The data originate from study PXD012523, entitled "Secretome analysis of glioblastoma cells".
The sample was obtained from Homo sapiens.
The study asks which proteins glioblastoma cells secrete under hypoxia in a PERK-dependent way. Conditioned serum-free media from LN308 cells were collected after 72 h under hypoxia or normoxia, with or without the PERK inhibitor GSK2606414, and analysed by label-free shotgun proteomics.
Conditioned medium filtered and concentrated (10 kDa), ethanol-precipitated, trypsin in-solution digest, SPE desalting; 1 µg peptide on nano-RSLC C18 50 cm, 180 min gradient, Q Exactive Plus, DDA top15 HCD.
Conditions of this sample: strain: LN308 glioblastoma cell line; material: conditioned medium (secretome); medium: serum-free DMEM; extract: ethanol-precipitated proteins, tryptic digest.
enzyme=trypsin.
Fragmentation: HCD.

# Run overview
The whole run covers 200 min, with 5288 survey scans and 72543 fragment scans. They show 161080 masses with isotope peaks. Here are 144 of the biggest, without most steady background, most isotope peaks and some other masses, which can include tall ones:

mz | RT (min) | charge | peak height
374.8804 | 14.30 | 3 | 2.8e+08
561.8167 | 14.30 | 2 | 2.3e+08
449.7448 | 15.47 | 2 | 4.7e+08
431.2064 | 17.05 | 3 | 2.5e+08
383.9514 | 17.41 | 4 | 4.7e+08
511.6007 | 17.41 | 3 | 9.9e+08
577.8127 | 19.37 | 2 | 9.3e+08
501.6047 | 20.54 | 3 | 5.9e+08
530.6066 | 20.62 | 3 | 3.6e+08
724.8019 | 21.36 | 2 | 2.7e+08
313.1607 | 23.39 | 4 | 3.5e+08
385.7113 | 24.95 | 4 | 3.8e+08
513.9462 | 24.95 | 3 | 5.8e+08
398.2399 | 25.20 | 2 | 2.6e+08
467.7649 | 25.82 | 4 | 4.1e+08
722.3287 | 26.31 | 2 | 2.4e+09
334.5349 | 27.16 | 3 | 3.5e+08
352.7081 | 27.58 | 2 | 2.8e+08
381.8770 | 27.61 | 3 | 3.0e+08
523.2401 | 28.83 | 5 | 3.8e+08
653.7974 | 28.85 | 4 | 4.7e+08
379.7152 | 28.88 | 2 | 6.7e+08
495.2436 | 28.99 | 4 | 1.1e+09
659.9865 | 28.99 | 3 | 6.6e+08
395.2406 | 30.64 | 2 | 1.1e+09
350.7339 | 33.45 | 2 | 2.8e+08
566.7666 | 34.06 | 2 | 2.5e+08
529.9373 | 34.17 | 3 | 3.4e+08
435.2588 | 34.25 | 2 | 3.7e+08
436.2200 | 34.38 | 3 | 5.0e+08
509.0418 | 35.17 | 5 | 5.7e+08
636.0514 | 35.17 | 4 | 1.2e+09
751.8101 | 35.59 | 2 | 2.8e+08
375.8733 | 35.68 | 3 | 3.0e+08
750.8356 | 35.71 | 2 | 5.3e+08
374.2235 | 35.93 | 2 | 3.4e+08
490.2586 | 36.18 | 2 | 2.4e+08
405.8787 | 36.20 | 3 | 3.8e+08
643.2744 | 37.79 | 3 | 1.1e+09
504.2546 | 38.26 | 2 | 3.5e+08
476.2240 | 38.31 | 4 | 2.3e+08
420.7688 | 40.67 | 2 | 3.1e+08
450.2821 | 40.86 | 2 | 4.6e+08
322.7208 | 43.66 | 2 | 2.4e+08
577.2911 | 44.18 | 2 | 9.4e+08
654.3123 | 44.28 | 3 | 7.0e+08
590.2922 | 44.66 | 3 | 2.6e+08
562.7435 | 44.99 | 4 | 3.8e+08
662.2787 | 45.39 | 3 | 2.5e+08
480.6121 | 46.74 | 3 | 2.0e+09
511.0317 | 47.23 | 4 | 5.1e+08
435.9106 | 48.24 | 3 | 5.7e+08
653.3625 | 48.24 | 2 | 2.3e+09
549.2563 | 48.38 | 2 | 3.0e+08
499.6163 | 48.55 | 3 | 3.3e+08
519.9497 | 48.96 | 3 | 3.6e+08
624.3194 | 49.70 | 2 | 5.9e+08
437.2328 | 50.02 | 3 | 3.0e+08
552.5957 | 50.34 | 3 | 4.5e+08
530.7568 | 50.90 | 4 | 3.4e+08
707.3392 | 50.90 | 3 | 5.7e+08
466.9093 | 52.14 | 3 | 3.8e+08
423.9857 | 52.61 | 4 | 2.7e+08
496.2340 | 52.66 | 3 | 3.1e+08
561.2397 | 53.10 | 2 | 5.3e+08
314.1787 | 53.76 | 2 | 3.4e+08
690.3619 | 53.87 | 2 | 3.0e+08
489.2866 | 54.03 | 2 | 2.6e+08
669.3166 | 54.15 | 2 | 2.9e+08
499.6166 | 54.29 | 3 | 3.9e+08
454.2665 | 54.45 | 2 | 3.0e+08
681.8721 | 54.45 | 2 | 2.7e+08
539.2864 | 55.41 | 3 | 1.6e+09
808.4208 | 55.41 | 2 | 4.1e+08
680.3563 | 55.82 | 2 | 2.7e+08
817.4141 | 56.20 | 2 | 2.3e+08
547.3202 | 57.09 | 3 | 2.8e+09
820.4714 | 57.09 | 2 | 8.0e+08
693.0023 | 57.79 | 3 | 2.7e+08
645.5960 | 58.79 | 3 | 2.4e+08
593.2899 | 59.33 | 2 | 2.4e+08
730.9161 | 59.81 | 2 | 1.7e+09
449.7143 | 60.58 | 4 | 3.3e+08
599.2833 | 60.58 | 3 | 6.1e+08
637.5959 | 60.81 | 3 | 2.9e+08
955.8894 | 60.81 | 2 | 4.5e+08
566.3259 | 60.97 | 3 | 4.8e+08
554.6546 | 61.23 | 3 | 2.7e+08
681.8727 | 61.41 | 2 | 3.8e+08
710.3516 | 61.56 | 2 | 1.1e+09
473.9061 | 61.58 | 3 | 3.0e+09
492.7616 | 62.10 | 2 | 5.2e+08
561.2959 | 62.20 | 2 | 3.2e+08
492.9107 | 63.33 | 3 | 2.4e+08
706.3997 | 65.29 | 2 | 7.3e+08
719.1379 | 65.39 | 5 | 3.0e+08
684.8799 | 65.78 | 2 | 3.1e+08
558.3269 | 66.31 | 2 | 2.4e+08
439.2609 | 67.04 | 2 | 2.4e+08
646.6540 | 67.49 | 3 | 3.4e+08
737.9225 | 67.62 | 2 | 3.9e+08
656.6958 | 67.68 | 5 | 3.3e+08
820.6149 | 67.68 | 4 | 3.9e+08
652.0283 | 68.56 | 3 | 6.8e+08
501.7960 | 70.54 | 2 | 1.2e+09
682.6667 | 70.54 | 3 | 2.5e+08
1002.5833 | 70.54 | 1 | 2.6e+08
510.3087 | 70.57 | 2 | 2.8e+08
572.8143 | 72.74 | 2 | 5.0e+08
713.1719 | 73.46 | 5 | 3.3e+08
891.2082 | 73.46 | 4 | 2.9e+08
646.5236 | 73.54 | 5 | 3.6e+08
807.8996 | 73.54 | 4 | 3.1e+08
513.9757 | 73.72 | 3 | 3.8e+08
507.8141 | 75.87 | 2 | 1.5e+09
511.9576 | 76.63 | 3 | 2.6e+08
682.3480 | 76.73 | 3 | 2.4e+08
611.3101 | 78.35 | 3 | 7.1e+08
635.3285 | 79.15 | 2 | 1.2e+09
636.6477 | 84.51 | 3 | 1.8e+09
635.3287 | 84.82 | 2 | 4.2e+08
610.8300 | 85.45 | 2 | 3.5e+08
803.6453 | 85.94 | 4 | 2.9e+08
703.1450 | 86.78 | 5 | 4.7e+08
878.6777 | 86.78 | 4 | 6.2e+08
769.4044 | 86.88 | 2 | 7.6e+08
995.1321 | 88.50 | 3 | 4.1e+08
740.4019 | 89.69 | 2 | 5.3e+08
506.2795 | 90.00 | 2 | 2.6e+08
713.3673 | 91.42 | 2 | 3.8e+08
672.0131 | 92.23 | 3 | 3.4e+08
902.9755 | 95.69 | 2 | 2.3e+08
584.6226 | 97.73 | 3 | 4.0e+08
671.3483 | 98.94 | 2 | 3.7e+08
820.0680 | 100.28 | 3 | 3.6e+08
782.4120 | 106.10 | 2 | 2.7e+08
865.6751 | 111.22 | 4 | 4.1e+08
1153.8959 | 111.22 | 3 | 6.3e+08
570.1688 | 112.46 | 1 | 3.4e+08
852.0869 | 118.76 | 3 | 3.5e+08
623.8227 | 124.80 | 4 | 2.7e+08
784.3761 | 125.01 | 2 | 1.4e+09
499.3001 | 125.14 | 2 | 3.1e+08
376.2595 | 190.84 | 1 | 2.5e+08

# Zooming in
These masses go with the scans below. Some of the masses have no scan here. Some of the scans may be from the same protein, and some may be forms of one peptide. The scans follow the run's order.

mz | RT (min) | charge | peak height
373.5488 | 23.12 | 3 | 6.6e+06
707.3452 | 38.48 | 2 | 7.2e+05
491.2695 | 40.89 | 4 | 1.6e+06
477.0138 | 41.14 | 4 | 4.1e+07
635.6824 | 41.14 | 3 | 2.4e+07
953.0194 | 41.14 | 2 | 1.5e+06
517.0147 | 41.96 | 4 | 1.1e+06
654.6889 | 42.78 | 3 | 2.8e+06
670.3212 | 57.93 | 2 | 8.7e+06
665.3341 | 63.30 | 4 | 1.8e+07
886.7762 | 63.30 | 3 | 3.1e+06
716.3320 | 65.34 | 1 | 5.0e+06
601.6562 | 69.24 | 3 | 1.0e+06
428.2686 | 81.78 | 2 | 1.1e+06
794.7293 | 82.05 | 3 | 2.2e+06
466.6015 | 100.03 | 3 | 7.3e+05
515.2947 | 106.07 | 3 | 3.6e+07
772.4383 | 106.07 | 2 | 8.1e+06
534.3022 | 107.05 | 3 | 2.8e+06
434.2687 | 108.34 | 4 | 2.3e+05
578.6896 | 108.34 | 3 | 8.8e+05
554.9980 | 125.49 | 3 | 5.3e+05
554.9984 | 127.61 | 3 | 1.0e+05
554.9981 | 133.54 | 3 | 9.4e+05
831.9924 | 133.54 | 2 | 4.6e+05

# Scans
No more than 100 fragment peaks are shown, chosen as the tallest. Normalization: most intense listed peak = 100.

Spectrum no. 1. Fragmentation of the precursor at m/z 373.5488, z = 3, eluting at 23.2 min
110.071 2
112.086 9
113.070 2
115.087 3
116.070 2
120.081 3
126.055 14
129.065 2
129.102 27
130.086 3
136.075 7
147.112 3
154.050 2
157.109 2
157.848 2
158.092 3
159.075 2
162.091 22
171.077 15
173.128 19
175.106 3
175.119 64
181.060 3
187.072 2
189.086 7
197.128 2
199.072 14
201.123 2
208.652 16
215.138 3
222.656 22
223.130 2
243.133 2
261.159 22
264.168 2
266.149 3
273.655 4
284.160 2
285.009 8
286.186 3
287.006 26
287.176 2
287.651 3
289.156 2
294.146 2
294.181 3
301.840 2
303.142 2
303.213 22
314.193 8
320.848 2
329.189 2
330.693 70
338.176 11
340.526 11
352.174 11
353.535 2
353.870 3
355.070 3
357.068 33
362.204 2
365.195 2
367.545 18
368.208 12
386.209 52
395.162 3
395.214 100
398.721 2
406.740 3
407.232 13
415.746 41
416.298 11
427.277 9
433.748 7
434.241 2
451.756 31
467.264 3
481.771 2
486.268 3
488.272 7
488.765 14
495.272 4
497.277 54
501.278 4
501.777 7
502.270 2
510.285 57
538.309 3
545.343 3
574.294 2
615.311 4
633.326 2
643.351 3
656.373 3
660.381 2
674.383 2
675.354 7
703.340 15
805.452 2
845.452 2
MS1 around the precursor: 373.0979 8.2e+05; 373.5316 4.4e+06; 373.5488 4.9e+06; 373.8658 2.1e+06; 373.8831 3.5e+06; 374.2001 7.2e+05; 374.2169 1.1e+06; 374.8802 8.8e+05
Likeliest peptide: (+26.02)-VYREELKR
ID confidence: 70%
Protein: Annexin A1 (ANXA1, P04083), if the peptide is right
Marked peaks:
- 175.119: y1
- 303.213: y2
- 416.298: y3
- 208.652: y3^2+
- 545.343: y4
- 674.383: y5
- 415.746: y6^2+
- 497.277: y7^2+
- 289.156: b2
- 223.130: b3^2+
- 574.294: b4
- 287.651: b4^2+
- 703.340: b5
- 352.174: b5^2+
- 157.109: y1-H2O
- 158.092: y1-NH3
- 286.186: y2-NH3
- 264.168: y4-H2O^2+
- 656.373: y5-H2O
- 406.740: y6-H2O^2+
- 407.232: y6-NH3^2+
- 488.272: y7-H2O^2+
- 488.765: y7-NH3^2+
- 261.159: a2
- 367.545: prec-H2O^3+
- 112.086: immonium R-NH3
- 136.075: immonium Y

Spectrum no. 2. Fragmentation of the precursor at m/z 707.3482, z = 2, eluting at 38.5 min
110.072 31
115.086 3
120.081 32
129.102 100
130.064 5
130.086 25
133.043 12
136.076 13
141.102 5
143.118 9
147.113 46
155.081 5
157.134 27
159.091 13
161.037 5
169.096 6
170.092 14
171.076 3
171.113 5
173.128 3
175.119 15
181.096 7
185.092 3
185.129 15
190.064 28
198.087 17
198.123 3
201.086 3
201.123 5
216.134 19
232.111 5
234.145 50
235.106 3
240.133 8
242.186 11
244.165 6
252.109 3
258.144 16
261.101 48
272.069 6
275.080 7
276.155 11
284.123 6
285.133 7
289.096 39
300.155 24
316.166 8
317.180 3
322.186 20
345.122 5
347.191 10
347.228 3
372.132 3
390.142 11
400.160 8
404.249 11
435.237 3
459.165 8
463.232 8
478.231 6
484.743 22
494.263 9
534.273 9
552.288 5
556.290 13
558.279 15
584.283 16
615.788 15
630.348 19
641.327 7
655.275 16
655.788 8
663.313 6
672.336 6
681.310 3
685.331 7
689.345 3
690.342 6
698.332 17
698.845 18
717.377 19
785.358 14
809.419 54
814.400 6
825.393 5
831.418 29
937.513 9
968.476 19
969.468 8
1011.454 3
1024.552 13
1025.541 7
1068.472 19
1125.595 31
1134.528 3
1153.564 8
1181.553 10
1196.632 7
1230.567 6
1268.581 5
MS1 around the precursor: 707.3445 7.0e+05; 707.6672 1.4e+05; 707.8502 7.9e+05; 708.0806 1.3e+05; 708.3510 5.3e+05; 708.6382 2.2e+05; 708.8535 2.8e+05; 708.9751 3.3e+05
Likeliest peptide: (+57.02)-C(+57.02)ATSKPAFFAEK
ID confidence: 75%
Protein: Annexin A1 (ANXA1, P04083), if the peptide is right
Marked peaks:
- 147.113: y1
- 276.155: y2
- 347.191: y3
- 494.263: y4
- 641.327: y5
- 809.419: y7
- 937.513: y8
- 1024.552: y9
- 1125.595: y10
- 1196.632: y11
- 289.096: b2
- 390.142: b3
- 129.102: y1-H2O
- 130.086: y1-NH3
- 258.144: y2-H2O
- 372.132: b3-H2O
- 459.165: b4-H2O
- 190.064: a1
- 261.101: a2
- 698.332: prec-H2O^2+
- 316.166: int. PAF
- 317.180: int. TSK
- 463.232: int. PAFF
- 534.273: int. PAFFA
- 663.313: int. PAFFAE
- 120.081: immonium F
- 133.043: immonium C(cam)

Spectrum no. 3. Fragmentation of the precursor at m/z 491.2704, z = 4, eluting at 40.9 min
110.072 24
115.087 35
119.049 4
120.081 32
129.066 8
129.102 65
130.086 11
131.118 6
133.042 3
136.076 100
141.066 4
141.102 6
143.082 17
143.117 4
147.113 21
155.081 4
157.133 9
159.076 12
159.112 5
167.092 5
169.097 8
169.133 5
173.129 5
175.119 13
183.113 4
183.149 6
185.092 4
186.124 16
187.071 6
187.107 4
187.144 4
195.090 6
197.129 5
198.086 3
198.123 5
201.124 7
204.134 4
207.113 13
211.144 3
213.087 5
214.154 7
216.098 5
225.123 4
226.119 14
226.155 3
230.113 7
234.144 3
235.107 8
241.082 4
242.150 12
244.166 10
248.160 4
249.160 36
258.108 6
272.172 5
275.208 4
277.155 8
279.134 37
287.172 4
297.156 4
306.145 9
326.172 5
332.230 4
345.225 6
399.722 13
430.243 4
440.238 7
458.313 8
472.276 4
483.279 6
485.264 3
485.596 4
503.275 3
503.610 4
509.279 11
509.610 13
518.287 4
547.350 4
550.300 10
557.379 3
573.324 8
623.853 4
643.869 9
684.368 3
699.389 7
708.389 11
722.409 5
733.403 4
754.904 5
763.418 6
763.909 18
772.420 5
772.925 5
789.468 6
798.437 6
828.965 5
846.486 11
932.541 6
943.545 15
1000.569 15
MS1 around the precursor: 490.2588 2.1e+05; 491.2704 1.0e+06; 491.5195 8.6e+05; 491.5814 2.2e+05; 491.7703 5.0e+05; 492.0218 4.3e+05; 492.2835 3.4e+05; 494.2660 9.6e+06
Likeliest peptide: AAYLQETGK(+57.02)PLDETLKK
ID confidence: 70%
Protein: Annexin A1 (ANXA1, P04083), if the peptide is right
Marked peaks:
- 147.113: y1
- 275.208: y2
- 733.403: y6
- 846.486: y7
- 943.545: y8
- 472.276: y8^2+
- 643.869: y11^2+
- 708.389: y12^2+
- 772.420: y13^2+
- 828.965: y14^2+
- 143.082: b2
- 306.145: b3
- 129.102: y1-H2O
- 130.086: y1-NH3
- 699.389: y12-H2O^2+
- 763.418: y13-H2O^2+
- 763.909: y13-NH3^2+
- 115.087: a2
- 326.172: int. PLD
- 136.076: immonium Y
- 772.925: y13^2+ M+1

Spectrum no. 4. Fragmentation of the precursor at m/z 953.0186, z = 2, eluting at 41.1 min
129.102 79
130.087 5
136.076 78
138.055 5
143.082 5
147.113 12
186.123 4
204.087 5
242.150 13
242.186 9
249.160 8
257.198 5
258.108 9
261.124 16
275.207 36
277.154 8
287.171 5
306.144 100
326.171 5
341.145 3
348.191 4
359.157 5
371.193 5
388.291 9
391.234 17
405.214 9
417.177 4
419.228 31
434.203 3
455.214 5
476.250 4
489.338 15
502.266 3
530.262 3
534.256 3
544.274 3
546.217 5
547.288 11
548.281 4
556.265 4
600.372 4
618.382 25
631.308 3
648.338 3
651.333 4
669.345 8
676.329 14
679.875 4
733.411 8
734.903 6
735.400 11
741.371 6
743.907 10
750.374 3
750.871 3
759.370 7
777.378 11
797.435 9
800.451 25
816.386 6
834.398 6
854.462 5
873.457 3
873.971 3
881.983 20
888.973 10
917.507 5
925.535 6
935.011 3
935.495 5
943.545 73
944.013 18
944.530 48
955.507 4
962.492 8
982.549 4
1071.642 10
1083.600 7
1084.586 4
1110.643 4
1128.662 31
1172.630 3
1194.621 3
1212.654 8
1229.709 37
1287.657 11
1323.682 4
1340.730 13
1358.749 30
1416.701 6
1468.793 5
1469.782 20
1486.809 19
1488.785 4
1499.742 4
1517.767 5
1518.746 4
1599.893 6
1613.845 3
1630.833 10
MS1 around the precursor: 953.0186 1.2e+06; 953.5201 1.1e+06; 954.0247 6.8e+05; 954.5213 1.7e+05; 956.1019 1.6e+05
Likeliest peptide: AAYLQETGKPLDETLKK
ID confidence: 99%
Protein: Annexin A1 (ANXA1, P04083)
Marked peaks:
- 147.113: y1
- 275.207: y2
- 388.291: y3
- 489.338: y4
- 618.382: y5
- 733.411: y6
- 943.545: y8
- 1071.642: y9
- 1128.662: y10
- 1229.709: y11
- 1358.749: y12
- 679.875: y12^2+
- 1486.809: y13
- 743.907: y13^2+
- 1599.893: y14
- 800.451: y14^2+
- 881.983: y15^2+
- 917.507: y16^2+
- 143.082: b2
- 306.144: b3
- 419.228: b4
- 547.288: b5
- 676.329: b6
- 777.378: b7
- 834.398: b8
- 962.492: b9
- 1172.630: b11
- 1287.657: b12
- 1416.701: b13
- 759.370: b14^2+
- 1630.833: b15
- 129.102: y1-H2O
- 130.087: y1-NH3
- 257.198: y2-H2O
- 600.372: y5-H2O
- 925.535: y8-H2O
- 1110.643: y10-H2O
- 1340.730: y12-H2O
- 1468.793: y13-H2O
- 1469.782: y13-NH3
- 734.903: y13-H2O^2+
- 735.400: y13-NH3^2+
- 530.262: b5-NH3
- 816.386: b8-H2O
- 1499.742: b14-H2O
- 750.374: b14-H2O^2+
- 391.234: a4
- 648.338: a6
- 944.013: prec-H2O^2+
- 186.123: int. GK
- 242.150: int. LQ
- 242.186: int. LK
- 249.160: int. YL-CO
- 258.108: int. QE
- 277.154: int. YL
- 287.171: int. TGK
- 326.171: int. PLD
- 341.145: int. QET-H2O
- 348.191: int. AYL
- 359.157: int. QET
- 371.193: int. LQE
- 405.214: int. YLQ
- 455.214: int. PLDE
- 476.250: int. AYLQ
- 534.256: int. YLQE
- 556.265: int. PLDET
- 669.345: int. PLDETL
- 136.076: immonium Y
- 750.871: b14-H2O^2+ M+1

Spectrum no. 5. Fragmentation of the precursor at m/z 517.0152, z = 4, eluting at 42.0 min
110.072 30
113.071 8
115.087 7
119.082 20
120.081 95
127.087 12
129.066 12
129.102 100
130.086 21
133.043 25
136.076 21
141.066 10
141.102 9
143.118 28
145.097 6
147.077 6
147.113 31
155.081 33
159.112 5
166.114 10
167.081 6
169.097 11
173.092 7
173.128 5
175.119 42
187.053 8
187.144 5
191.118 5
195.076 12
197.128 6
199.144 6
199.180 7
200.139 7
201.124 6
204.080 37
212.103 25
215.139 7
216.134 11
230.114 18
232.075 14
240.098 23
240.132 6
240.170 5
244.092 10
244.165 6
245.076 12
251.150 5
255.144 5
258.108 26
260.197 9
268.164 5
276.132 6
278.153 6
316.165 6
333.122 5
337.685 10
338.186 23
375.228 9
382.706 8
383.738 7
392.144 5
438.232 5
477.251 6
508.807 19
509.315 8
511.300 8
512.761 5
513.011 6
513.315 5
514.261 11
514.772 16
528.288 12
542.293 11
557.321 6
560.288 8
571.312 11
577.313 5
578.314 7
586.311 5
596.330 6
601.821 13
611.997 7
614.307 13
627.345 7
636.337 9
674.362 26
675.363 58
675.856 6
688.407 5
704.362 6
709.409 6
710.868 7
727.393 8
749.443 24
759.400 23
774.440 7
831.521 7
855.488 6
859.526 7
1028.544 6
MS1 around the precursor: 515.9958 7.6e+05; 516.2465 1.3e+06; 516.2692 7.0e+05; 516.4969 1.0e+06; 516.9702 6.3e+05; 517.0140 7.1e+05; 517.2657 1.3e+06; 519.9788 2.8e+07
Likeliest peptide: C(+57.02)ATSKPAFFAEKLHQAMK
ID confidence: 99%
Protein: Annexin A1 (ANXA1, P04083)
Marked peaks:
- 147.113: y1
- 278.153: y2
- 477.251: y4
- 614.307: y5
- 727.393: y6
- 855.488: y7
- 528.288: y9^2+
- 601.821: y10^2+
- 675.363: y11^2+
- 710.868: y12^2+
- 759.400: y13^2+
- 578.314: y15^3+
- 611.997: y16^3+
- 232.075: b2
- 333.122: b3
- 129.102: y1-H2O
- 130.086: y1-NH3
- 133.043: a1
- 204.080: a2
- 512.761: prec-NH3^4+
- 316.165: int. PAF
- 110.072: immonium H
- 120.081: immonium F
- 513.011: prec-NH3^4+ M+1

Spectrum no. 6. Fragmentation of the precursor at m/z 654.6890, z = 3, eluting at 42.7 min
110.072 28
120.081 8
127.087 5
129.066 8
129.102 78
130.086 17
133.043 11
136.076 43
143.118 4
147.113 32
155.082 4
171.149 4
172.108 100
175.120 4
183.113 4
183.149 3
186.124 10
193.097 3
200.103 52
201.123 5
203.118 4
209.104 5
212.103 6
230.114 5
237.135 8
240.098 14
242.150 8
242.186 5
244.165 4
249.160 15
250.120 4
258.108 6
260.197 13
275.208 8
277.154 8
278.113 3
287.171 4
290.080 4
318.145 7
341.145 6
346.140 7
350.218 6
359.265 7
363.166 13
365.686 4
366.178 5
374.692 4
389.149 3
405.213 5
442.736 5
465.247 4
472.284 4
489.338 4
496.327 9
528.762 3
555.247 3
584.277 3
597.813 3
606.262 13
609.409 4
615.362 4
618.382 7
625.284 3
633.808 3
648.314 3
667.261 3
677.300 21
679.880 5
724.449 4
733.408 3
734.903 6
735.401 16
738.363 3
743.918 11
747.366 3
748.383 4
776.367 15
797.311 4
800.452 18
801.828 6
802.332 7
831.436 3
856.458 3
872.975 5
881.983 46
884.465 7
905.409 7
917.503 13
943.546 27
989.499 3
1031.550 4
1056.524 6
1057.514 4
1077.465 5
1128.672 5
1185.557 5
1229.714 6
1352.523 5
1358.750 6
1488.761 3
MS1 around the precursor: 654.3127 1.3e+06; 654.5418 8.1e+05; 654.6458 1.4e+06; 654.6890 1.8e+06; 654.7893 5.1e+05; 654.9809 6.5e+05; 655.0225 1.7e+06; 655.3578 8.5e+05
Compared with scan 4, the neutral mass is about 57.02 Da heavier. Recurring here: scan 4's y8, y10, y11, y12, y12^2+, y14^2+, y15^2+ and y16^2+. Shifted by that mass: that scan's b2 to 200.103, b3 to 363.166.
Likeliest peptide: (+57.02)-AAYLQETGKPLDETLKK
ID confidence: 80%
Protein: Annexin A1 (ANXA1, P04083), if the peptide is right
Marked peaks:
- 147.113: y1
- 275.208: y2
- 489.338: y4
- 618.382: y5
- 733.408: y6
- 943.546: y8
- 1128.672: y10
- 1229.714: y11
- 615.362: y11^2+
- 1358.750: y12
- 679.880: y12^2+
- 800.452: y14^2+
- 881.983: y15^2+
- 917.503: y16^2+
- 129.066: b1
- 200.103: b2
- 363.166: b3
- 129.102: y1-H2O
- 130.086: y1-NH3
- 734.903: y13-H2O^2+
- 735.401: y13-NH3^2+
- 872.975: y15-H2O^2+
- 172.108: a2
- 186.124: int. GK
- 230.114: int. QE-CO
- 240.098: int. QE-H2O
- 242.150: int. LQ
- 242.186: int. LK
- 249.160: int. YL-CO
- 258.108: int. QE
- 277.154: int. YL
- 287.171: int. TGK
- 405.213: int. YLQ
- 136.076: immonium Y

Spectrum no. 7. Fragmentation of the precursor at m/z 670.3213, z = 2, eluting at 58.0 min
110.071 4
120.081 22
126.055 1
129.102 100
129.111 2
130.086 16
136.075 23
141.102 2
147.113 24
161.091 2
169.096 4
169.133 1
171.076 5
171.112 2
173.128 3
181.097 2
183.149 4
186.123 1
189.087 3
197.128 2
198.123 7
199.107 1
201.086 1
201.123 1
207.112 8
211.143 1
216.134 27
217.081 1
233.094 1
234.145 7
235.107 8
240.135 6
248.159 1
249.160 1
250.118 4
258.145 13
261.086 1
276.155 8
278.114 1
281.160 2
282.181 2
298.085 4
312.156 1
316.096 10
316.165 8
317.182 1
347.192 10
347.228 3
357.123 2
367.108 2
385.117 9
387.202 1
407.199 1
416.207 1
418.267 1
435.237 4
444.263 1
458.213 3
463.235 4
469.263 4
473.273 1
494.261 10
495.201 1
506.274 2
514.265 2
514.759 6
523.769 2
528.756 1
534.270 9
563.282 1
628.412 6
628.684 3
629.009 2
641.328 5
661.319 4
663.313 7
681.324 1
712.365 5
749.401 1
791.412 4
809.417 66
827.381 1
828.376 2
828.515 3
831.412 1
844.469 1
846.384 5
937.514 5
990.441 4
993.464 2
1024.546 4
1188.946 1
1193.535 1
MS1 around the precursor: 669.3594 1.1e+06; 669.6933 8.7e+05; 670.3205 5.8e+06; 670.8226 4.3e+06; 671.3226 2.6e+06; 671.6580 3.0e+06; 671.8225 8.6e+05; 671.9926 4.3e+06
Likeliest peptide: C(+39.99)ATSKPAFFAEK
ID confidence: 70%
Protein: Annexin A1 (ANXA1, P04083), if the peptide is right
Marked peaks:
- 147.113: y1
- 276.155: y2
- 347.192: y3
- 494.261: y4
- 641.328: y5
- 712.365: y6
- 809.417: y7
- 937.514: y8
- 469.263: y8^2+
- 1024.546: y9
- 316.096: b3
- 846.384: b8
- 1193.535: b11
- 129.102: y1-H2O
- 130.086: y1-NH3
- 258.145: y2-H2O
- 791.412: y7-H2O
- 298.085: b3-H2O
- 385.117: b4-H2O
- 828.376: b8-H2O
- 661.319: prec-H2O^2+
- 141.102: int. PA-CO
- 161.091: int. TS-CO
- 169.096: int. PA
- 171.076: int. TS-H2O
- 189.087: int. TS
- 198.123: int. SK-H2O
- 201.086: int. AE
- 216.134: int. SK
- 316.165: int. PAF
- 317.182: int. TSK
- 444.263: int. KPAF
- 463.235: int. PAFF
- 534.270: int. PAFFA
- 663.313: int. PAFFAE
- 120.081: immonium F

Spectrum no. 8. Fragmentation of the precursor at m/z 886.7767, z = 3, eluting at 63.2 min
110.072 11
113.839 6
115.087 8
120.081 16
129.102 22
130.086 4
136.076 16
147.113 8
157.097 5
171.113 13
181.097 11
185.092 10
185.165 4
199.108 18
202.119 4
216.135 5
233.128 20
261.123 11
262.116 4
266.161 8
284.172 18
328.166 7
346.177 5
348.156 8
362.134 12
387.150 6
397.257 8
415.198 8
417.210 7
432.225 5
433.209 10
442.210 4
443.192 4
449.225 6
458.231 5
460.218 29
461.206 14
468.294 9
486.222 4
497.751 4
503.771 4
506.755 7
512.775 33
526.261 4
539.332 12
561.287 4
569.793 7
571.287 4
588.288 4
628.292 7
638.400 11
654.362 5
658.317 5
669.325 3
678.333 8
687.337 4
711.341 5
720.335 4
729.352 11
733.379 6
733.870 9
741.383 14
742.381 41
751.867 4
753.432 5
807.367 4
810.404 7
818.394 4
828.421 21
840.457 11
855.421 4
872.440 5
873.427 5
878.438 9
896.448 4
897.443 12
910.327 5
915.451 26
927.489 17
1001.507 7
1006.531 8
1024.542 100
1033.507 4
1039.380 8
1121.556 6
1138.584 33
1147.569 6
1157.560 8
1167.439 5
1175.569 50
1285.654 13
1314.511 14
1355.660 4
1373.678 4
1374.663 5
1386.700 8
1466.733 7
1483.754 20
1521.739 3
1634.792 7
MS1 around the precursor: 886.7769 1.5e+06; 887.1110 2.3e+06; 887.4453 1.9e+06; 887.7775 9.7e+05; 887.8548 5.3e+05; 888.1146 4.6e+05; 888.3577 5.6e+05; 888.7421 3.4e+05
Likeliest peptide: SSKGGPGSAVSPYPTFNPSSDVAALHK
ID confidence: 98%
Protein: Annexin A1 (ANXA1, P04083)
Marked peaks:
- 147.113: y1
- 284.172: y2
- 397.257: y3
- 468.294: y4
- 539.332: y5
- 638.400: y6
- 753.432: y7
- 840.457: y8
- 927.489: y9
- 1024.542: y10
- 512.775: y10^2+
- 1138.584: y11
- 569.793: y11^2+
- 1285.654: y12
- 1386.700: y13
- 1483.754: y14
- 742.381: y14^2+
- 872.440: y16^2+
- 1121.556: y22^2+
- 417.210: b5
- 571.287: b7
- 658.317: b8
- 729.352: b9
- 828.421: b10
- 915.451: b11
- 458.231: b11^2+
- 506.755: b12^2+
- 1175.569: b13
- 588.288: b13^2+
- 1373.678: b15
- 687.337: b15^2+
- 1634.792: b17
- 129.102: y1-H2O
- 130.086: y1-NH3
- 266.161: y2-H2O
- 1006.531: y10-H2O
- 503.771: y10-H2O^2+
- 561.287: y11-NH3^2+
- 1466.733: y14-NH3
- 733.379: y14-H2O^2+
- 733.870: y14-NH3^2+
- 711.341: b9-H2O
- 810.404: b10-H2O
- 897.443: b11-H2O
- 449.225: b11-H2O^2+
- 497.751: b12-H2O^2+
- 1157.560: b13-H2O
- 1355.660: b15-H2O
- 678.333: b15-H2O^2+
- 751.867: b16-H2O^2+
- 1147.569: a13
- 157.097: int. SP-CO
- 171.113: int. AV
- 181.097: int. PT-H2O
- 185.092: int. SP
- 199.108: int. PT
- 216.135: int. SK
- 233.128: int. PY-CO
- 261.123: int. PY
- 328.166: int. PTF-H2O
- 346.177: int. PTF
- 348.156: int. SPY
- 387.150: int. PSSD
- 460.218: int. PTFN
- 486.222: int. PSSDV
- 720.335: int. PYPTFN
- 110.072: immonium H
- 120.081: immonium F
- 136.076: immonium Y

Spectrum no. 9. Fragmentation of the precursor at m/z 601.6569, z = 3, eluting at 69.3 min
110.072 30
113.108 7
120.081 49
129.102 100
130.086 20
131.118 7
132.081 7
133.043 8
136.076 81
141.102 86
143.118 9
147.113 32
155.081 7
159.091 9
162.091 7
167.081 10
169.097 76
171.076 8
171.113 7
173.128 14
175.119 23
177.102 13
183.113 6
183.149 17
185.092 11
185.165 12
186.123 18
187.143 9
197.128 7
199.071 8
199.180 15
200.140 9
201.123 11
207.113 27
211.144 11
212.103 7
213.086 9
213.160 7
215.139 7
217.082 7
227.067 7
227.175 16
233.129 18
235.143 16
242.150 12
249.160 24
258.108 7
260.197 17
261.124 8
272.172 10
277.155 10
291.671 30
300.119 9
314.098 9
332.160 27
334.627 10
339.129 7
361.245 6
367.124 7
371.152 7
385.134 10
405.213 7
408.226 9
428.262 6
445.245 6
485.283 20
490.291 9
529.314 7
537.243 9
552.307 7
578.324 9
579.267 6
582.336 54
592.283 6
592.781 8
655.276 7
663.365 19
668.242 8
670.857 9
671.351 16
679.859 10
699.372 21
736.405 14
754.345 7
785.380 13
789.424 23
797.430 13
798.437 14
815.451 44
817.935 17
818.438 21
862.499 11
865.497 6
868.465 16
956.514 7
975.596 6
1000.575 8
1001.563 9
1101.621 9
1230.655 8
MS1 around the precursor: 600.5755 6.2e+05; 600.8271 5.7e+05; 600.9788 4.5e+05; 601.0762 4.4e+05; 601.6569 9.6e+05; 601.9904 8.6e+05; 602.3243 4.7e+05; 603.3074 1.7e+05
Likeliest peptide: (+26.02)-AAYLQETGKPLDETLK
ID confidence: 85%
Protein: Annexin A1 (ANXA1, P04083)
Marked peaks:
- 147.113: y1
- 260.197: y2
- 361.245: y3
- 490.291: y4
- 815.451: y7
- 408.226: y7^2+
- 1000.575: y9
- 1101.621: y10
- 1230.655: y11
- 679.859: y12^2+
- 736.405: y13^2+
- 817.935: y14^2+
- 169.097: b2
- 332.160: b3
- 445.245: b4
- 129.102: y1-H2O
- 130.086: y1-NH3
- 670.857: y12-H2O^2+
- 671.351: y12-NH3^2+
- 785.380: b7-H2O
- 141.102: a2
- 405.213: int. YLQ
- 136.076: immonium Y
- 818.438: y14^2+ M+1

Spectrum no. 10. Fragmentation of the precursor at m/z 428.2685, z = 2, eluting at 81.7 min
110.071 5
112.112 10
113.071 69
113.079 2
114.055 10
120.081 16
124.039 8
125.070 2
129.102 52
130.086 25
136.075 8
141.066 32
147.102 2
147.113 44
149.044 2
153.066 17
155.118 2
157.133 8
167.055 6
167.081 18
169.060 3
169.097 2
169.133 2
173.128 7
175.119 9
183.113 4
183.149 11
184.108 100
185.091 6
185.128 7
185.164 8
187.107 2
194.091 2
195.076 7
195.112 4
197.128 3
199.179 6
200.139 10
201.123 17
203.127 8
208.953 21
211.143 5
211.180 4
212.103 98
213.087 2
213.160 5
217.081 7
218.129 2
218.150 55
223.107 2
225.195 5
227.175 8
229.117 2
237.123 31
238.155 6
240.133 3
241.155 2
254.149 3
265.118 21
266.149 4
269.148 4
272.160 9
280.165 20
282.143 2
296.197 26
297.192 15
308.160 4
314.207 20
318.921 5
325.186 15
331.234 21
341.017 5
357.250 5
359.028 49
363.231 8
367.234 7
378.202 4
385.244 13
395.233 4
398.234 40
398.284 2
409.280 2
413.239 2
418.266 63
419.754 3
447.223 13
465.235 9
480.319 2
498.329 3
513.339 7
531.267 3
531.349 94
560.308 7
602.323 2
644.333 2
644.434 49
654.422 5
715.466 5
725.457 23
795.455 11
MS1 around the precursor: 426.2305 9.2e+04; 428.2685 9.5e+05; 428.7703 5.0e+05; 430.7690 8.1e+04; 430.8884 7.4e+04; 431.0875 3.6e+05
Likeliest peptide: (+26.02)-NALLSLAK
ID confidence: 85%
Protein: Annexin A1 (ANXA1, P04083)
Marked peaks:
- 147.113: y1
- 218.150: y2
- 331.234: y3
- 418.266: y4
- 531.349: y5
- 644.434: y6
- 715.466: y7
- 141.066: b1
- 212.103: b2
- 325.186: b3
- 129.102: y1-H2O
- 130.086: y1-NH3
- 200.139: y2-H2O
- 201.123: y2-NH3
- 314.207: y3-NH3
- 513.339: y5-H2O
- 194.091: b2-H2O
- 195.076: b2-NH3
- 308.160: b3-NH3
- 113.071: a1
- 184.108: a2
- 297.192: a3
- 419.754: prec-NH3^2+
- 157.133: int. AL-CO
- 185.128: int. AL
- 199.179: int. LL-CO
- 227.175: int. LL
- 254.149: int. SLA-H2O
- 272.160: int. SLA
- 385.244: int. ALLS

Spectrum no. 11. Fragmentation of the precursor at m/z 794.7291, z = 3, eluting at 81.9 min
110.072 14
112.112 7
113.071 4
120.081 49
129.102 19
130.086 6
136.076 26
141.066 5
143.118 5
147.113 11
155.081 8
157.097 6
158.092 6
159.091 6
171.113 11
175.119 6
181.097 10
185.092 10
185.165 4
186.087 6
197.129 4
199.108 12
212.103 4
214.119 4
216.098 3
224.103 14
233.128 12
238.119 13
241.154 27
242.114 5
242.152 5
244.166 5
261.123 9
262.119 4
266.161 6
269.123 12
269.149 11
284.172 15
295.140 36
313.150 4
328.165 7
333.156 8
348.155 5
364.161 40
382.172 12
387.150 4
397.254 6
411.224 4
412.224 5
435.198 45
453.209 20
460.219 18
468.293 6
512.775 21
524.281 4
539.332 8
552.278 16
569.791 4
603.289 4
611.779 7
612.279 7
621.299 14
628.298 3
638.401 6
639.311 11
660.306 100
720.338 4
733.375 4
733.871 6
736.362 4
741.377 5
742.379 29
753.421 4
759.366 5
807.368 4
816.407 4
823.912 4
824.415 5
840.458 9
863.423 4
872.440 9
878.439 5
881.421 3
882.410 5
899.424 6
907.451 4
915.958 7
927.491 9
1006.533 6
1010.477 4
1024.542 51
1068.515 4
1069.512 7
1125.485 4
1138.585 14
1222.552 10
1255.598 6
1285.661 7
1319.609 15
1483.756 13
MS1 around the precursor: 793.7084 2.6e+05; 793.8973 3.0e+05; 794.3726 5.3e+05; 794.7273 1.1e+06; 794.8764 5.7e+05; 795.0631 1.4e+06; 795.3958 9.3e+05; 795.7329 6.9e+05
Compared with scan 8, the neutral mass is about 276.14 Da lighter. The peaks in common include scan 8's y10, y10^2+, y11, y11^2+, y12, y14, y14^2+ and y16^2+. Moved by the same mass: scan 8's b5 to 141.066 (b2 here), b7 to 295.140 (b4 here), b8 to 382.172 (b5 here), b9 to 453.209 (b6 here), b10 to 552.278 (b7 here).
Likeliest peptide: (+26.02)-GGPGSAVSPYPTFNPSSDVAALHK
ID confidence: 90%
Protein: Annexin A1 (ANXA1, P04083)
Marked peaks:
- 147.113: y1
- 284.172: y2
- 397.254: y3
- 468.293: y4
- 539.332: y5
- 638.401: y6
- 753.421: y7
- 840.458: y8
- 927.491: y9
- 1024.542: y10
- 512.775: y10^2+
- 1138.585: y11
- 569.791: y11^2+
- 1285.661: y12
- 1483.756: y14
- 742.379: y14^2+
- 823.912: y15^2+
- 872.440: y16^2+
- 915.958: y17^2+
- 141.066: b2
- 238.119: b3
- 295.140: b4
- 382.172: b5
- 453.209: b6
- 552.278: b7
- 639.311: b8
- 736.362: b9
- 899.424: b10
- 129.102: y1-H2O
- 130.086: y1-NH3
- 266.161: y2-H2O
- 412.224: y8-NH3^2+
- 1006.533: y10-H2O
- 733.375: y14-H2O^2+
- 733.871: y14-NH3^2+
- 364.161: b5-H2O
- 435.198: b6-H2O
- 621.299: b8-H2O
- 881.421: b10-H2O
- 113.071: a2
- 524.281: a7
- 143.118: int. AV-CO
- 155.081: int. GP
- 157.097: int. SP-CO
- 171.113: int. AV
- 181.097: int. PT-H2O
- 185.092: int. SP
- 199.108: int. PT
- 212.103: int. NP
- 216.098: int. GSA
- 224.103: int. PGS-H2O
- 233.128: int. PY-CO
- 242.114: int. PGS
- 242.152: int. VAA
- 261.123: int. PY
- 262.119: int. FN
- 313.150: int. PGSA
- 348.155: int. SPY
- 387.150: int. PSSD
- 460.219: int. PTFN
- 720.338: int. PYPTFN
- 110.072: immonium H
- 120.081: immonium F
- 136.076: immonium Y
- 824.415: y15^2+ M+1

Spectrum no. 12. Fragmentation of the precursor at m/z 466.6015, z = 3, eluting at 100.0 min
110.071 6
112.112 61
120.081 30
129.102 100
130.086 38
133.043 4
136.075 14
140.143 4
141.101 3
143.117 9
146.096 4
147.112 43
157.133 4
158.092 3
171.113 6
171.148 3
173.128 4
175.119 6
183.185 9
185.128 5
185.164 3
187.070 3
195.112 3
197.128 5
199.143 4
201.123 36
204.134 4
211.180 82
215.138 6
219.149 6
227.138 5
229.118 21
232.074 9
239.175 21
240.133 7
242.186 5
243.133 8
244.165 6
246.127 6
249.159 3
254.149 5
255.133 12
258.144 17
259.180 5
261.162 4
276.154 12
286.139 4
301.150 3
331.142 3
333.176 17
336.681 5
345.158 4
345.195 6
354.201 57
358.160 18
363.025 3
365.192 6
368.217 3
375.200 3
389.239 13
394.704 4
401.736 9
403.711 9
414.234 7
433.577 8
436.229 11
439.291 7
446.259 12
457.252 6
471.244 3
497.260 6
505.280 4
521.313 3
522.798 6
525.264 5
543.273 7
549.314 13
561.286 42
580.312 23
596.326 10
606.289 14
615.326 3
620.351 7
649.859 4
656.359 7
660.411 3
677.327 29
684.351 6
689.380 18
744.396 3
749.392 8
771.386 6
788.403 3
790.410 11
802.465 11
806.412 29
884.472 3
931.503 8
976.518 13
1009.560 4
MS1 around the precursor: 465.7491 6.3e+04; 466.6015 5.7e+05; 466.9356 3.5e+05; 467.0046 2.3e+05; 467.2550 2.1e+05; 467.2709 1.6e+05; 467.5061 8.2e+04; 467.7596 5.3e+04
Likeliest peptide: (+26.02)-VLDLELKGDIEK
ID confidence: 80%
Protein: Annexin A1 (ANXA1, P04083), if the peptide is right
Marked peaks:
- 147.112: y1
- 276.154: y2
- 389.239: y3
- 561.286: y5
- 689.380: y6
- 345.195: y6^2+
- 802.465: y7
- 401.736: y7^2+
- 931.503: y8
- 522.798: y9^2+
- 580.312: y10^2+
- 239.175: b2
- 354.201: b3
- 596.326: b5
- 1009.560: b9
- 505.280: b9^2+
- 129.102: y1-H2O
- 130.086: y1-NH3
- 258.144: y2-H2O
- 543.273: y5-H2O
- 336.681: y6-NH3^2+
- 457.252: y8-H2O^2+
- 211.180: a2
- 286.139: int. GDI
- 301.150: int. KGD
- 358.160: int. DLE
- 414.234: int. LKGD
- 471.244: int. LDLE

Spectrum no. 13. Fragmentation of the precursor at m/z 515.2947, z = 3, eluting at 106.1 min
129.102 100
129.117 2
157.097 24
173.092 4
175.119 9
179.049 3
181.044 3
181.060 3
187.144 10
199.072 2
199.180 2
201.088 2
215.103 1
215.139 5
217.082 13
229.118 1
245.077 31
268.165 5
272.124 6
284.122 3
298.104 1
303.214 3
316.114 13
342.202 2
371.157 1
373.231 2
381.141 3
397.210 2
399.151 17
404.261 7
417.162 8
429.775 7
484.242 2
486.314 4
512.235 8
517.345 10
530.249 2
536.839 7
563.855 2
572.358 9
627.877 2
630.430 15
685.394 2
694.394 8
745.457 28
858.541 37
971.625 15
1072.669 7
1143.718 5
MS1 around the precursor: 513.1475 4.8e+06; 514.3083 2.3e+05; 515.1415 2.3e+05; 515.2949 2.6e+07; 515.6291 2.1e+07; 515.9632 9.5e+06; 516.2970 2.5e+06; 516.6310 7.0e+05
Likeliest peptide: GVDEATIIDILTKR
ID confidence: 99%
Protein: Annexin A1 (ANXA1, P04083)
Marked peaks:
- 175.119: y1
- 303.214: y2
- 404.261: y3
- 517.345: y4
- 630.430: y5
- 745.457: y6
- 373.231: y6^2+
- 858.541: y7
- 429.775: y7^2+
- 971.625: y8
- 486.314: y8^2+
- 1072.669: y9
- 536.839: y9^2+
- 1143.718: y10
- 572.358: y10^2+
- 694.394: y12^2+
- 157.097: b2
- 272.124: b3
- 627.877: y11-H2O^2+
- 129.102: a2
- 173.092: int. AT
- 187.144: int. TI-CO
- 201.088: int. EA
- 215.103: int. VD
- 215.139: int. TI
- 217.082: int. DE-CO
- 229.118: int. ID
- 245.077: int. DE
- 298.104: int. DEA-H2O
- 316.114: int. DEA
- 342.202: int. IID
- 417.162: int. DEAT

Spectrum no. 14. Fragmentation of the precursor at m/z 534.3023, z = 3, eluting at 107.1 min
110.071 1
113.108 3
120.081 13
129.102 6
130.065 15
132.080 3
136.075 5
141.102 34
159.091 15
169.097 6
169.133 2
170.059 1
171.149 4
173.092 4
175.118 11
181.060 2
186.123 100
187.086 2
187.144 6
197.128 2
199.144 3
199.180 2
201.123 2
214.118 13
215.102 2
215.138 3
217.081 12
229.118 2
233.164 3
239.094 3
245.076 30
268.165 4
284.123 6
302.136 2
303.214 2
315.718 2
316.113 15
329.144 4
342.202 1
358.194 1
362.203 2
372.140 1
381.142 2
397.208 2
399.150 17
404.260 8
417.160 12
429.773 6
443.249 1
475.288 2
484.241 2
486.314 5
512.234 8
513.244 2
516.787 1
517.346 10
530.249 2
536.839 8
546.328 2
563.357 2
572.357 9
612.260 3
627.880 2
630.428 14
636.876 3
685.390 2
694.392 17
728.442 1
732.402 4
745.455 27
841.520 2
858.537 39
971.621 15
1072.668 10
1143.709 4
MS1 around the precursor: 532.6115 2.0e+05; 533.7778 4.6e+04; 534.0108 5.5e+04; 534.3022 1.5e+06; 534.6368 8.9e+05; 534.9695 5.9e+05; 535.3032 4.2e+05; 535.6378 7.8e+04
Compared with scan 13, this peptide measures about 57.02 Da heavier. Recurring here: that scan's y7^2+, y8, y8^2+, y9, y9^2+, y10, y10^2+ and y12^2+. Moved by the same mass: that scan's b2 to 214.118, b3 to 329.144.
Likeliest peptide: (+57.02)-GVDEATIIDILTKR
ID confidence: 65%
Protein: Annexin A1 (ANXA1, P04083), if the peptide is right
Marked peaks:
- 175.118: y1
- 303.214: y2
- 404.260: y3
- 517.346: y4
- 630.428: y5
- 315.718: y5^2+
- 745.455: y6
- 858.537: y7
- 429.773: y7^2+
- 971.621: y8
- 486.314: y8^2+
- 1072.668: y9
- 536.839: y9^2+
- 1143.709: y10
- 572.357: y10^2+
- 636.876: y11^2+
- 694.392: y12^2+
- 214.118: b2
- 329.144: b3
- 841.520: y7-NH3
- 563.357: y10-H2O^2+
- 685.390: y12-H2O^2+
- 612.260: b6-H2O
- 186.123: a2
- 173.092: int. AT
- 187.144: int. TI-CO
- 197.128: int. TI-H2O
- 201.123: int. ID-CO
- 215.102: int. VD
- 215.138: int. TI
- 217.081: int. DE-CO
- 229.118: int. ID
- 245.076: int. DE
- 284.123: int. EAT-H2O
- 302.136: int. EAT
- 316.113: int. DEA
- 342.202: int. IID
- 417.160: int. DEAT
- 443.249: int. TIID

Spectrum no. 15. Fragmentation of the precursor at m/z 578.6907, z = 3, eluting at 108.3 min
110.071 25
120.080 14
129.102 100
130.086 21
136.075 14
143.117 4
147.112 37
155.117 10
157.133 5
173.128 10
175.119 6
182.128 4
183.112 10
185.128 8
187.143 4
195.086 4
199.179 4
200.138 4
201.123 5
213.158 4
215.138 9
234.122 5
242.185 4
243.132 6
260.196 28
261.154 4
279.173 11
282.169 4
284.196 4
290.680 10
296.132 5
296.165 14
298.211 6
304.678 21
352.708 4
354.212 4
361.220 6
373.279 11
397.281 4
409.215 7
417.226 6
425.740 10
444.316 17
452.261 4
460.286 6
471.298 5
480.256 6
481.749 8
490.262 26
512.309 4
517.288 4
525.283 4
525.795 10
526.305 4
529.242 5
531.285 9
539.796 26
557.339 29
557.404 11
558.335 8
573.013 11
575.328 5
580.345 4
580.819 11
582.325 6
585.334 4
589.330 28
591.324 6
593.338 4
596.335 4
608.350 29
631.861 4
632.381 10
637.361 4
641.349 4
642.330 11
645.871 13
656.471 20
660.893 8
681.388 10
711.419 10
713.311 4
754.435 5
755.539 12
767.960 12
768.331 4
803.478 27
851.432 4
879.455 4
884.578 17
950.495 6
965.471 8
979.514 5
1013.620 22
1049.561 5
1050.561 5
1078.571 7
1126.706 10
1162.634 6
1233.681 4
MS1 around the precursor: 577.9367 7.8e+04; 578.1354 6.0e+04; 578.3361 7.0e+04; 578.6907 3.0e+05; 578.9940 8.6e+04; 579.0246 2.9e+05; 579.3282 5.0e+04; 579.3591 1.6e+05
Likeliest peptide: KALTGHLEEVVLALLK
ID confidence: 99%
Protein: Annexin A1 (ANXA1, P04083)
Marked peaks:
- 147.112: y1
- 260.196: y2
- 373.279: y3
- 187.143: y3^2+
- 444.316: y4
- 557.404: y5
- 656.471: y6
- 755.539: y7
- 884.578: y8
- 1013.620: y9
- 1126.706: y10
- 632.381: y11^2+
- 660.893: y12^2+
- 711.419: y13^2+
- 767.960: y14^2+
- 512.309: y14^3+
- 803.478: y15^2+
- 200.138: b2
- 608.350: b6
- 304.678: b6^2+
- 361.220: b7^2+
- 425.740: b8^2+
- 979.514: b9
- 490.262: b9^2+
- 539.796: b10^2+
- 589.330: b11^2+
- 645.871: b12^2+
- 681.388: b13^2+
- 129.102: y1-H2O
- 130.086: y1-NH3
- 242.185: y2-H2O
- 182.128: b2-H2O
- 183.112: b2-NH3
- 591.324: b6-NH3
- 296.165: b6-NH3^2+
- 352.708: b7-NH3^2+
- 417.226: b8-NH3^2+
- 481.749: b9-NH3^2+
- 531.285: b10-NH3^2+
- 580.819: b11-NH3^2+
- 637.361: b12-NH3^2+
- 573.013: prec-NH3^3+
- 157.133: int. AL-CO
- 185.128: int. AL
- 195.086: int. GH
- 213.158: int. VL
- 215.138: int. LT
- 243.132: int. LE
- 284.196: int. VLA
- 296.132: int. TGH
- 298.211: int. LAL
- 397.281: int. VLAL
- 409.215: int. LTGH
- 110.071: immonium H
Another precursor seems to contribute: DYLHLPPEIVPATLR (3+), giving y1 175.119, y4 460.286, b4 529.242, y5 557.339, b8 965.471

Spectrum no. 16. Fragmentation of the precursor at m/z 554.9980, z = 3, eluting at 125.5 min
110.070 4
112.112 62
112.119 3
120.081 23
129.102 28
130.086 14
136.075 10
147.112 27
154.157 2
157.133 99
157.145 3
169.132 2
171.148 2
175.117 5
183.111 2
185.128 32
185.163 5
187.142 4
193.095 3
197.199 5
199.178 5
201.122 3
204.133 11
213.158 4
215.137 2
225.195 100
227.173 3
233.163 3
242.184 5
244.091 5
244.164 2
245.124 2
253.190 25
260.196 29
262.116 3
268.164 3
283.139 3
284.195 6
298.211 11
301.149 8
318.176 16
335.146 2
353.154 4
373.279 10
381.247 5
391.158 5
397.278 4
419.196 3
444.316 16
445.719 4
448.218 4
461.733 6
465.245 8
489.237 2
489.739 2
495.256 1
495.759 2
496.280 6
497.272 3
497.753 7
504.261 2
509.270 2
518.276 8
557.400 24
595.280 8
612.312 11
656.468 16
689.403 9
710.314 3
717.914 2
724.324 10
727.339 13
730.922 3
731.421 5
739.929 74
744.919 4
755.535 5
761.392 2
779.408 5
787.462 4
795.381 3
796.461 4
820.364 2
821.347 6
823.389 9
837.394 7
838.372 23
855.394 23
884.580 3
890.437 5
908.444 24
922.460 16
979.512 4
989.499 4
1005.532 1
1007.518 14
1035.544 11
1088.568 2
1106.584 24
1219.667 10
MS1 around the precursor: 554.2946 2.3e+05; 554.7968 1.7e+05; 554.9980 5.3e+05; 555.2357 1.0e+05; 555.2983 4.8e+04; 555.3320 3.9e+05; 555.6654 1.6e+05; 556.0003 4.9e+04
Compared with scan 15, the neutral mass is about 71.08 Da lighter. Shared peaks include scan 15's y2, y3, y3^2+, y4, y5, y6, y7 and y8. Shifted by that mass, divided by the ion's charge: that scan's b9 to 908.444 (b8 here), b10^2+ to 504.261 (b9^2+ here).
Likeliest peptide: ALTGH(+57.02)LEEVVLALLK
ID confidence: 60%
Also possible: ALTGHLE(+57.02)EVVLALLK, probability 10%
Protein: Annexin A1 (ANXA1, P04083), if the peptide is right
Marked peaks (best match):
- 147.112: y1
- 260.196: y2
- 373.279: y3
- 187.142: y3^2+
- 444.316: y4
- 557.400: y5
- 656.468: y6
- 755.535: y7
- 884.580: y8
- 689.403: y12^2+
- 739.929: y13^2+
- 185.128: b2
- 779.408: b7
- 908.444: b8
- 1007.518: b9
- 504.261: b9^2+
- 1106.584: b10
- 1219.667: b11
- 129.102: y1-H2O
- 130.086: y1-NH3
- 242.184: y2-H2O
- 730.922: y13-H2O^2+
- 731.421: y13-NH3^2+
- 787.462: y14-H2O^2+
- 268.164: b3-H2O
- 761.392: b7-H2O
- 890.437: b8-H2O
- 445.719: b8-H2O^2+
- 989.499: b9-H2O
- 495.256: b9-H2O^2+
- 1088.568: b10-H2O
- 157.133: a2
- 979.512: a9
- 185.163: int. VL-CO
- 199.178: int. LL-CO
- 213.158: int. VL
- 215.137: int. LT
- 227.173: int. LL
- 284.195: int. VLA
- 298.211: int. LAL
- 335.146: int. TGH(+57.02)-H2O
- 353.154: int. TGH(+57.02)
- 397.278: int. VLAL
- 110.070: immonium H
- 495.759: b9-H2O^2+ M+1

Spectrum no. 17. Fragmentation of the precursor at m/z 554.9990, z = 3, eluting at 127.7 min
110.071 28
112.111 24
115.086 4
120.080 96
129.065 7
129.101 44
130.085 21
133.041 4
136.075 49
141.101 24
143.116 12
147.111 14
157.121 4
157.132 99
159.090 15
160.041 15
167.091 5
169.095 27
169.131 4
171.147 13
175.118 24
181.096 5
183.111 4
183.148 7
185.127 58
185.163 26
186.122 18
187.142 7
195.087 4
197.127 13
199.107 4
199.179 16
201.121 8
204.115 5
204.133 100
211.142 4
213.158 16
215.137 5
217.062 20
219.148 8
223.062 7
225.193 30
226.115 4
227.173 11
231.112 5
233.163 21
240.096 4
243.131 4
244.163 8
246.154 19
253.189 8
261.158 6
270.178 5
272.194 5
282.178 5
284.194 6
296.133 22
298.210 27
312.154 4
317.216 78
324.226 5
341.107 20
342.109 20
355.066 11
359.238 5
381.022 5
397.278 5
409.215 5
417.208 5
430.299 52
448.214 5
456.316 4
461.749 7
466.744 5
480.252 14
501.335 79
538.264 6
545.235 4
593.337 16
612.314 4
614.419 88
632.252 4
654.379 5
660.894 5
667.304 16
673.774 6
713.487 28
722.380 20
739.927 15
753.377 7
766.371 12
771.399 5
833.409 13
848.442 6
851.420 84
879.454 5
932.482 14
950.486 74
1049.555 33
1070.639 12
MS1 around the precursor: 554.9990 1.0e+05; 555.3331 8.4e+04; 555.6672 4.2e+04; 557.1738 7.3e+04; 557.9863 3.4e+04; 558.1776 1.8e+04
Likeliest peptide: unassigned

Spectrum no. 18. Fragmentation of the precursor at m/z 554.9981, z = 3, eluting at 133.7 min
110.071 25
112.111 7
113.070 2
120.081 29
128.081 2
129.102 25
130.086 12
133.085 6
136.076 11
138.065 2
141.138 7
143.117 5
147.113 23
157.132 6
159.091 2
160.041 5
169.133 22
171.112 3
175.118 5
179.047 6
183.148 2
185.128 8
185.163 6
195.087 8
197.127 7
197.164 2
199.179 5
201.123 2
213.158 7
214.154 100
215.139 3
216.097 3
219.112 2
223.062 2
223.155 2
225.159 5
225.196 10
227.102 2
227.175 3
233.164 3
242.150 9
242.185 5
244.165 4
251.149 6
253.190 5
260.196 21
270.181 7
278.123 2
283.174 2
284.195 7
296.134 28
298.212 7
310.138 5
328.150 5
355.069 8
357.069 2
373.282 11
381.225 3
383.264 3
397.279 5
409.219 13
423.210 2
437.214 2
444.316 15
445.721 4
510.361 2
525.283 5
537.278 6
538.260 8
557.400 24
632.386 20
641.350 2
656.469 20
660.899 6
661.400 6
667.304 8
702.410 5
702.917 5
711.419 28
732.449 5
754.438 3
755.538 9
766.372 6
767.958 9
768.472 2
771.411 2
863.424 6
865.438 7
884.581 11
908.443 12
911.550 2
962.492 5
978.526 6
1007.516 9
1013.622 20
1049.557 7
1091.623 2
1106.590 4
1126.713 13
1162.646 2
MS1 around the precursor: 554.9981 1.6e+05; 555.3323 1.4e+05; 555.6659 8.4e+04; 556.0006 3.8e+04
Relative to scan 15, the neutral mass is about 71.08 Da lighter. Recurring here: scan 15's y7, y8, y9, y10, y11^2+, y12^2+, y13^2+ and y14^2+. Shifted by that mass: that scan's b6 to 537.278 (b5 here), b9 to 908.443 (b8 here).
Likeliest peptide: (+57.02)-ALTGHLEEVVLALLK
ID confidence: 85%
Protein: Annexin A1 (ANXA1, P04083)
Marked peaks:
- 147.113: y1
- 260.196: y2
- 373.282: y3
- 444.316: y4
- 557.400: y5
- 656.469: y6
- 755.538: y7
- 884.581: y8
- 1013.622: y9
- 1126.713: y10
- 632.386: y11^2+
- 660.899: y12^2+
- 711.419: y13^2+
- 767.958: y14^2+
- 242.150: b2
- 537.278: b5
- 908.443: b8
- 1007.516: b9
- 1106.590: b10
- 129.102: y1-H2O
- 130.086: y1-NH3
- 242.185: y2-H2O
- 702.917: y13-NH3^2+
- 445.721: b8-H2O^2+
- 214.154: a2
- 157.132: int. LA-CO
- 185.128: int. LA
- 185.163: int. VL-CO
- 195.087: int. GH
- 197.127: int. LT-H2O
- 199.179: int. LL-CO
- 213.158: int. VL
- 215.139: int. LT
- 223.155: int. HL-CO
- 227.175: int. LL
- 251.149: int. HL
- 278.123: int. TGH-H2O
- 284.195: int. VLA
- 296.134: int. TGH
- 298.212: int. LAL
- 383.264: int. VVLA
- 397.279: int. VLAL
- 409.219: int. LTGH
- 437.214: int. GHLE
- 110.071: immonium H
- 661.400: y12^2+ M+1

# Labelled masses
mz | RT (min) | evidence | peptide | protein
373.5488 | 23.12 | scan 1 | (+26.02)-VYREELKR (uncertain) | ANXA1, if the peptide is right
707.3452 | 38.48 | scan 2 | (+57.02)-C(+57.02)ATSKPAFFAEK (uncertain) | ANXA1, if the peptide is right
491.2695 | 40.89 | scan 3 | AAYLQETGK(+57.02)PLDETLKK (uncertain) | ANXA1, if the peptide is right
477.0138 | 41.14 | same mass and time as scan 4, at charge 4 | AAYLQETGKPLDETLKK | ANXA1
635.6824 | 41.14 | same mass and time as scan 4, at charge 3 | AAYLQETGKPLDETLKK | ANXA1
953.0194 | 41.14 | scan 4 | AAYLQETGKPLDETLKK | ANXA1
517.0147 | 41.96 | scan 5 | C(+57.02)ATSKPAFFAEKLHQAMK | ANXA1
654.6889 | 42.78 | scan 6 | (+57.02)-AAYLQETGKPLDETLKK (uncertain) | ANXA1, if the peptide is right
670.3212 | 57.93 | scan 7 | C(+39.99)ATSKPAFFAEK (uncertain) | ANXA1, if the peptide is right
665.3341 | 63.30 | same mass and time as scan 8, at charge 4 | SSKGGPGSAVSPYPTFNPSSDVAALHK | ANXA1
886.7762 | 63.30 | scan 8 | SSKGGPGSAVSPYPTFNPSSDVAALHK | ANXA1
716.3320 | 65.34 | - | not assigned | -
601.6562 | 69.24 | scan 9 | (+26.02)-AAYLQETGKPLDETLK | ANXA1
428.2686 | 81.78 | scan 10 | (+26.02)-NALLSLAK | ANXA1
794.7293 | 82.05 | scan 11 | (+26.02)-GGPGSAVSPYPTFNPSSDVAALHK | ANXA1
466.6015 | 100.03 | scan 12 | (+26.02)-VLDLELKGDIEK (uncertain) | ANXA1, if the peptide is right
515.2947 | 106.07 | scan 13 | GVDEATIIDILTKR | ANXA1
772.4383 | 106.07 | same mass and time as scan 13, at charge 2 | GVDEATIIDILTKR | ANXA1
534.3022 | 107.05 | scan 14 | (+57.02)-GVDEATIIDILTKR (uncertain) | ANXA1, if the peptide is right
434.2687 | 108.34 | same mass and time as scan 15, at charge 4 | KALTGHLEEVVLALLK | ANXA1
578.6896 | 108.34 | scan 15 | KALTGHLEEVVLALLK | ANXA1
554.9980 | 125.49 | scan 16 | ALTGH(+57.02)LEEVVLALLK (uncertain) | ANXA1, if the peptide is right
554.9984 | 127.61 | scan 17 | not assigned | -
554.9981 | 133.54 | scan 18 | (+57.02)-ALTGHLEEVVLALLK | ANXA1
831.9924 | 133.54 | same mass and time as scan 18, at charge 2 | (+57.02)-ALTGHLEEVVLALLK | ANXA1

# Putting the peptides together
- Scans 4, 5, 8, 9, 10, 11, 13, 15 and 18: 9 peptides of Annexin A1 (ANXA1, P04083). These scans cover residues 27-53, 59-72, 82-113, 178-185 and 270-287 of its 346 residues. Scans 1, 2, 3, 6, 7, 12, 14 and 16 may belong here too.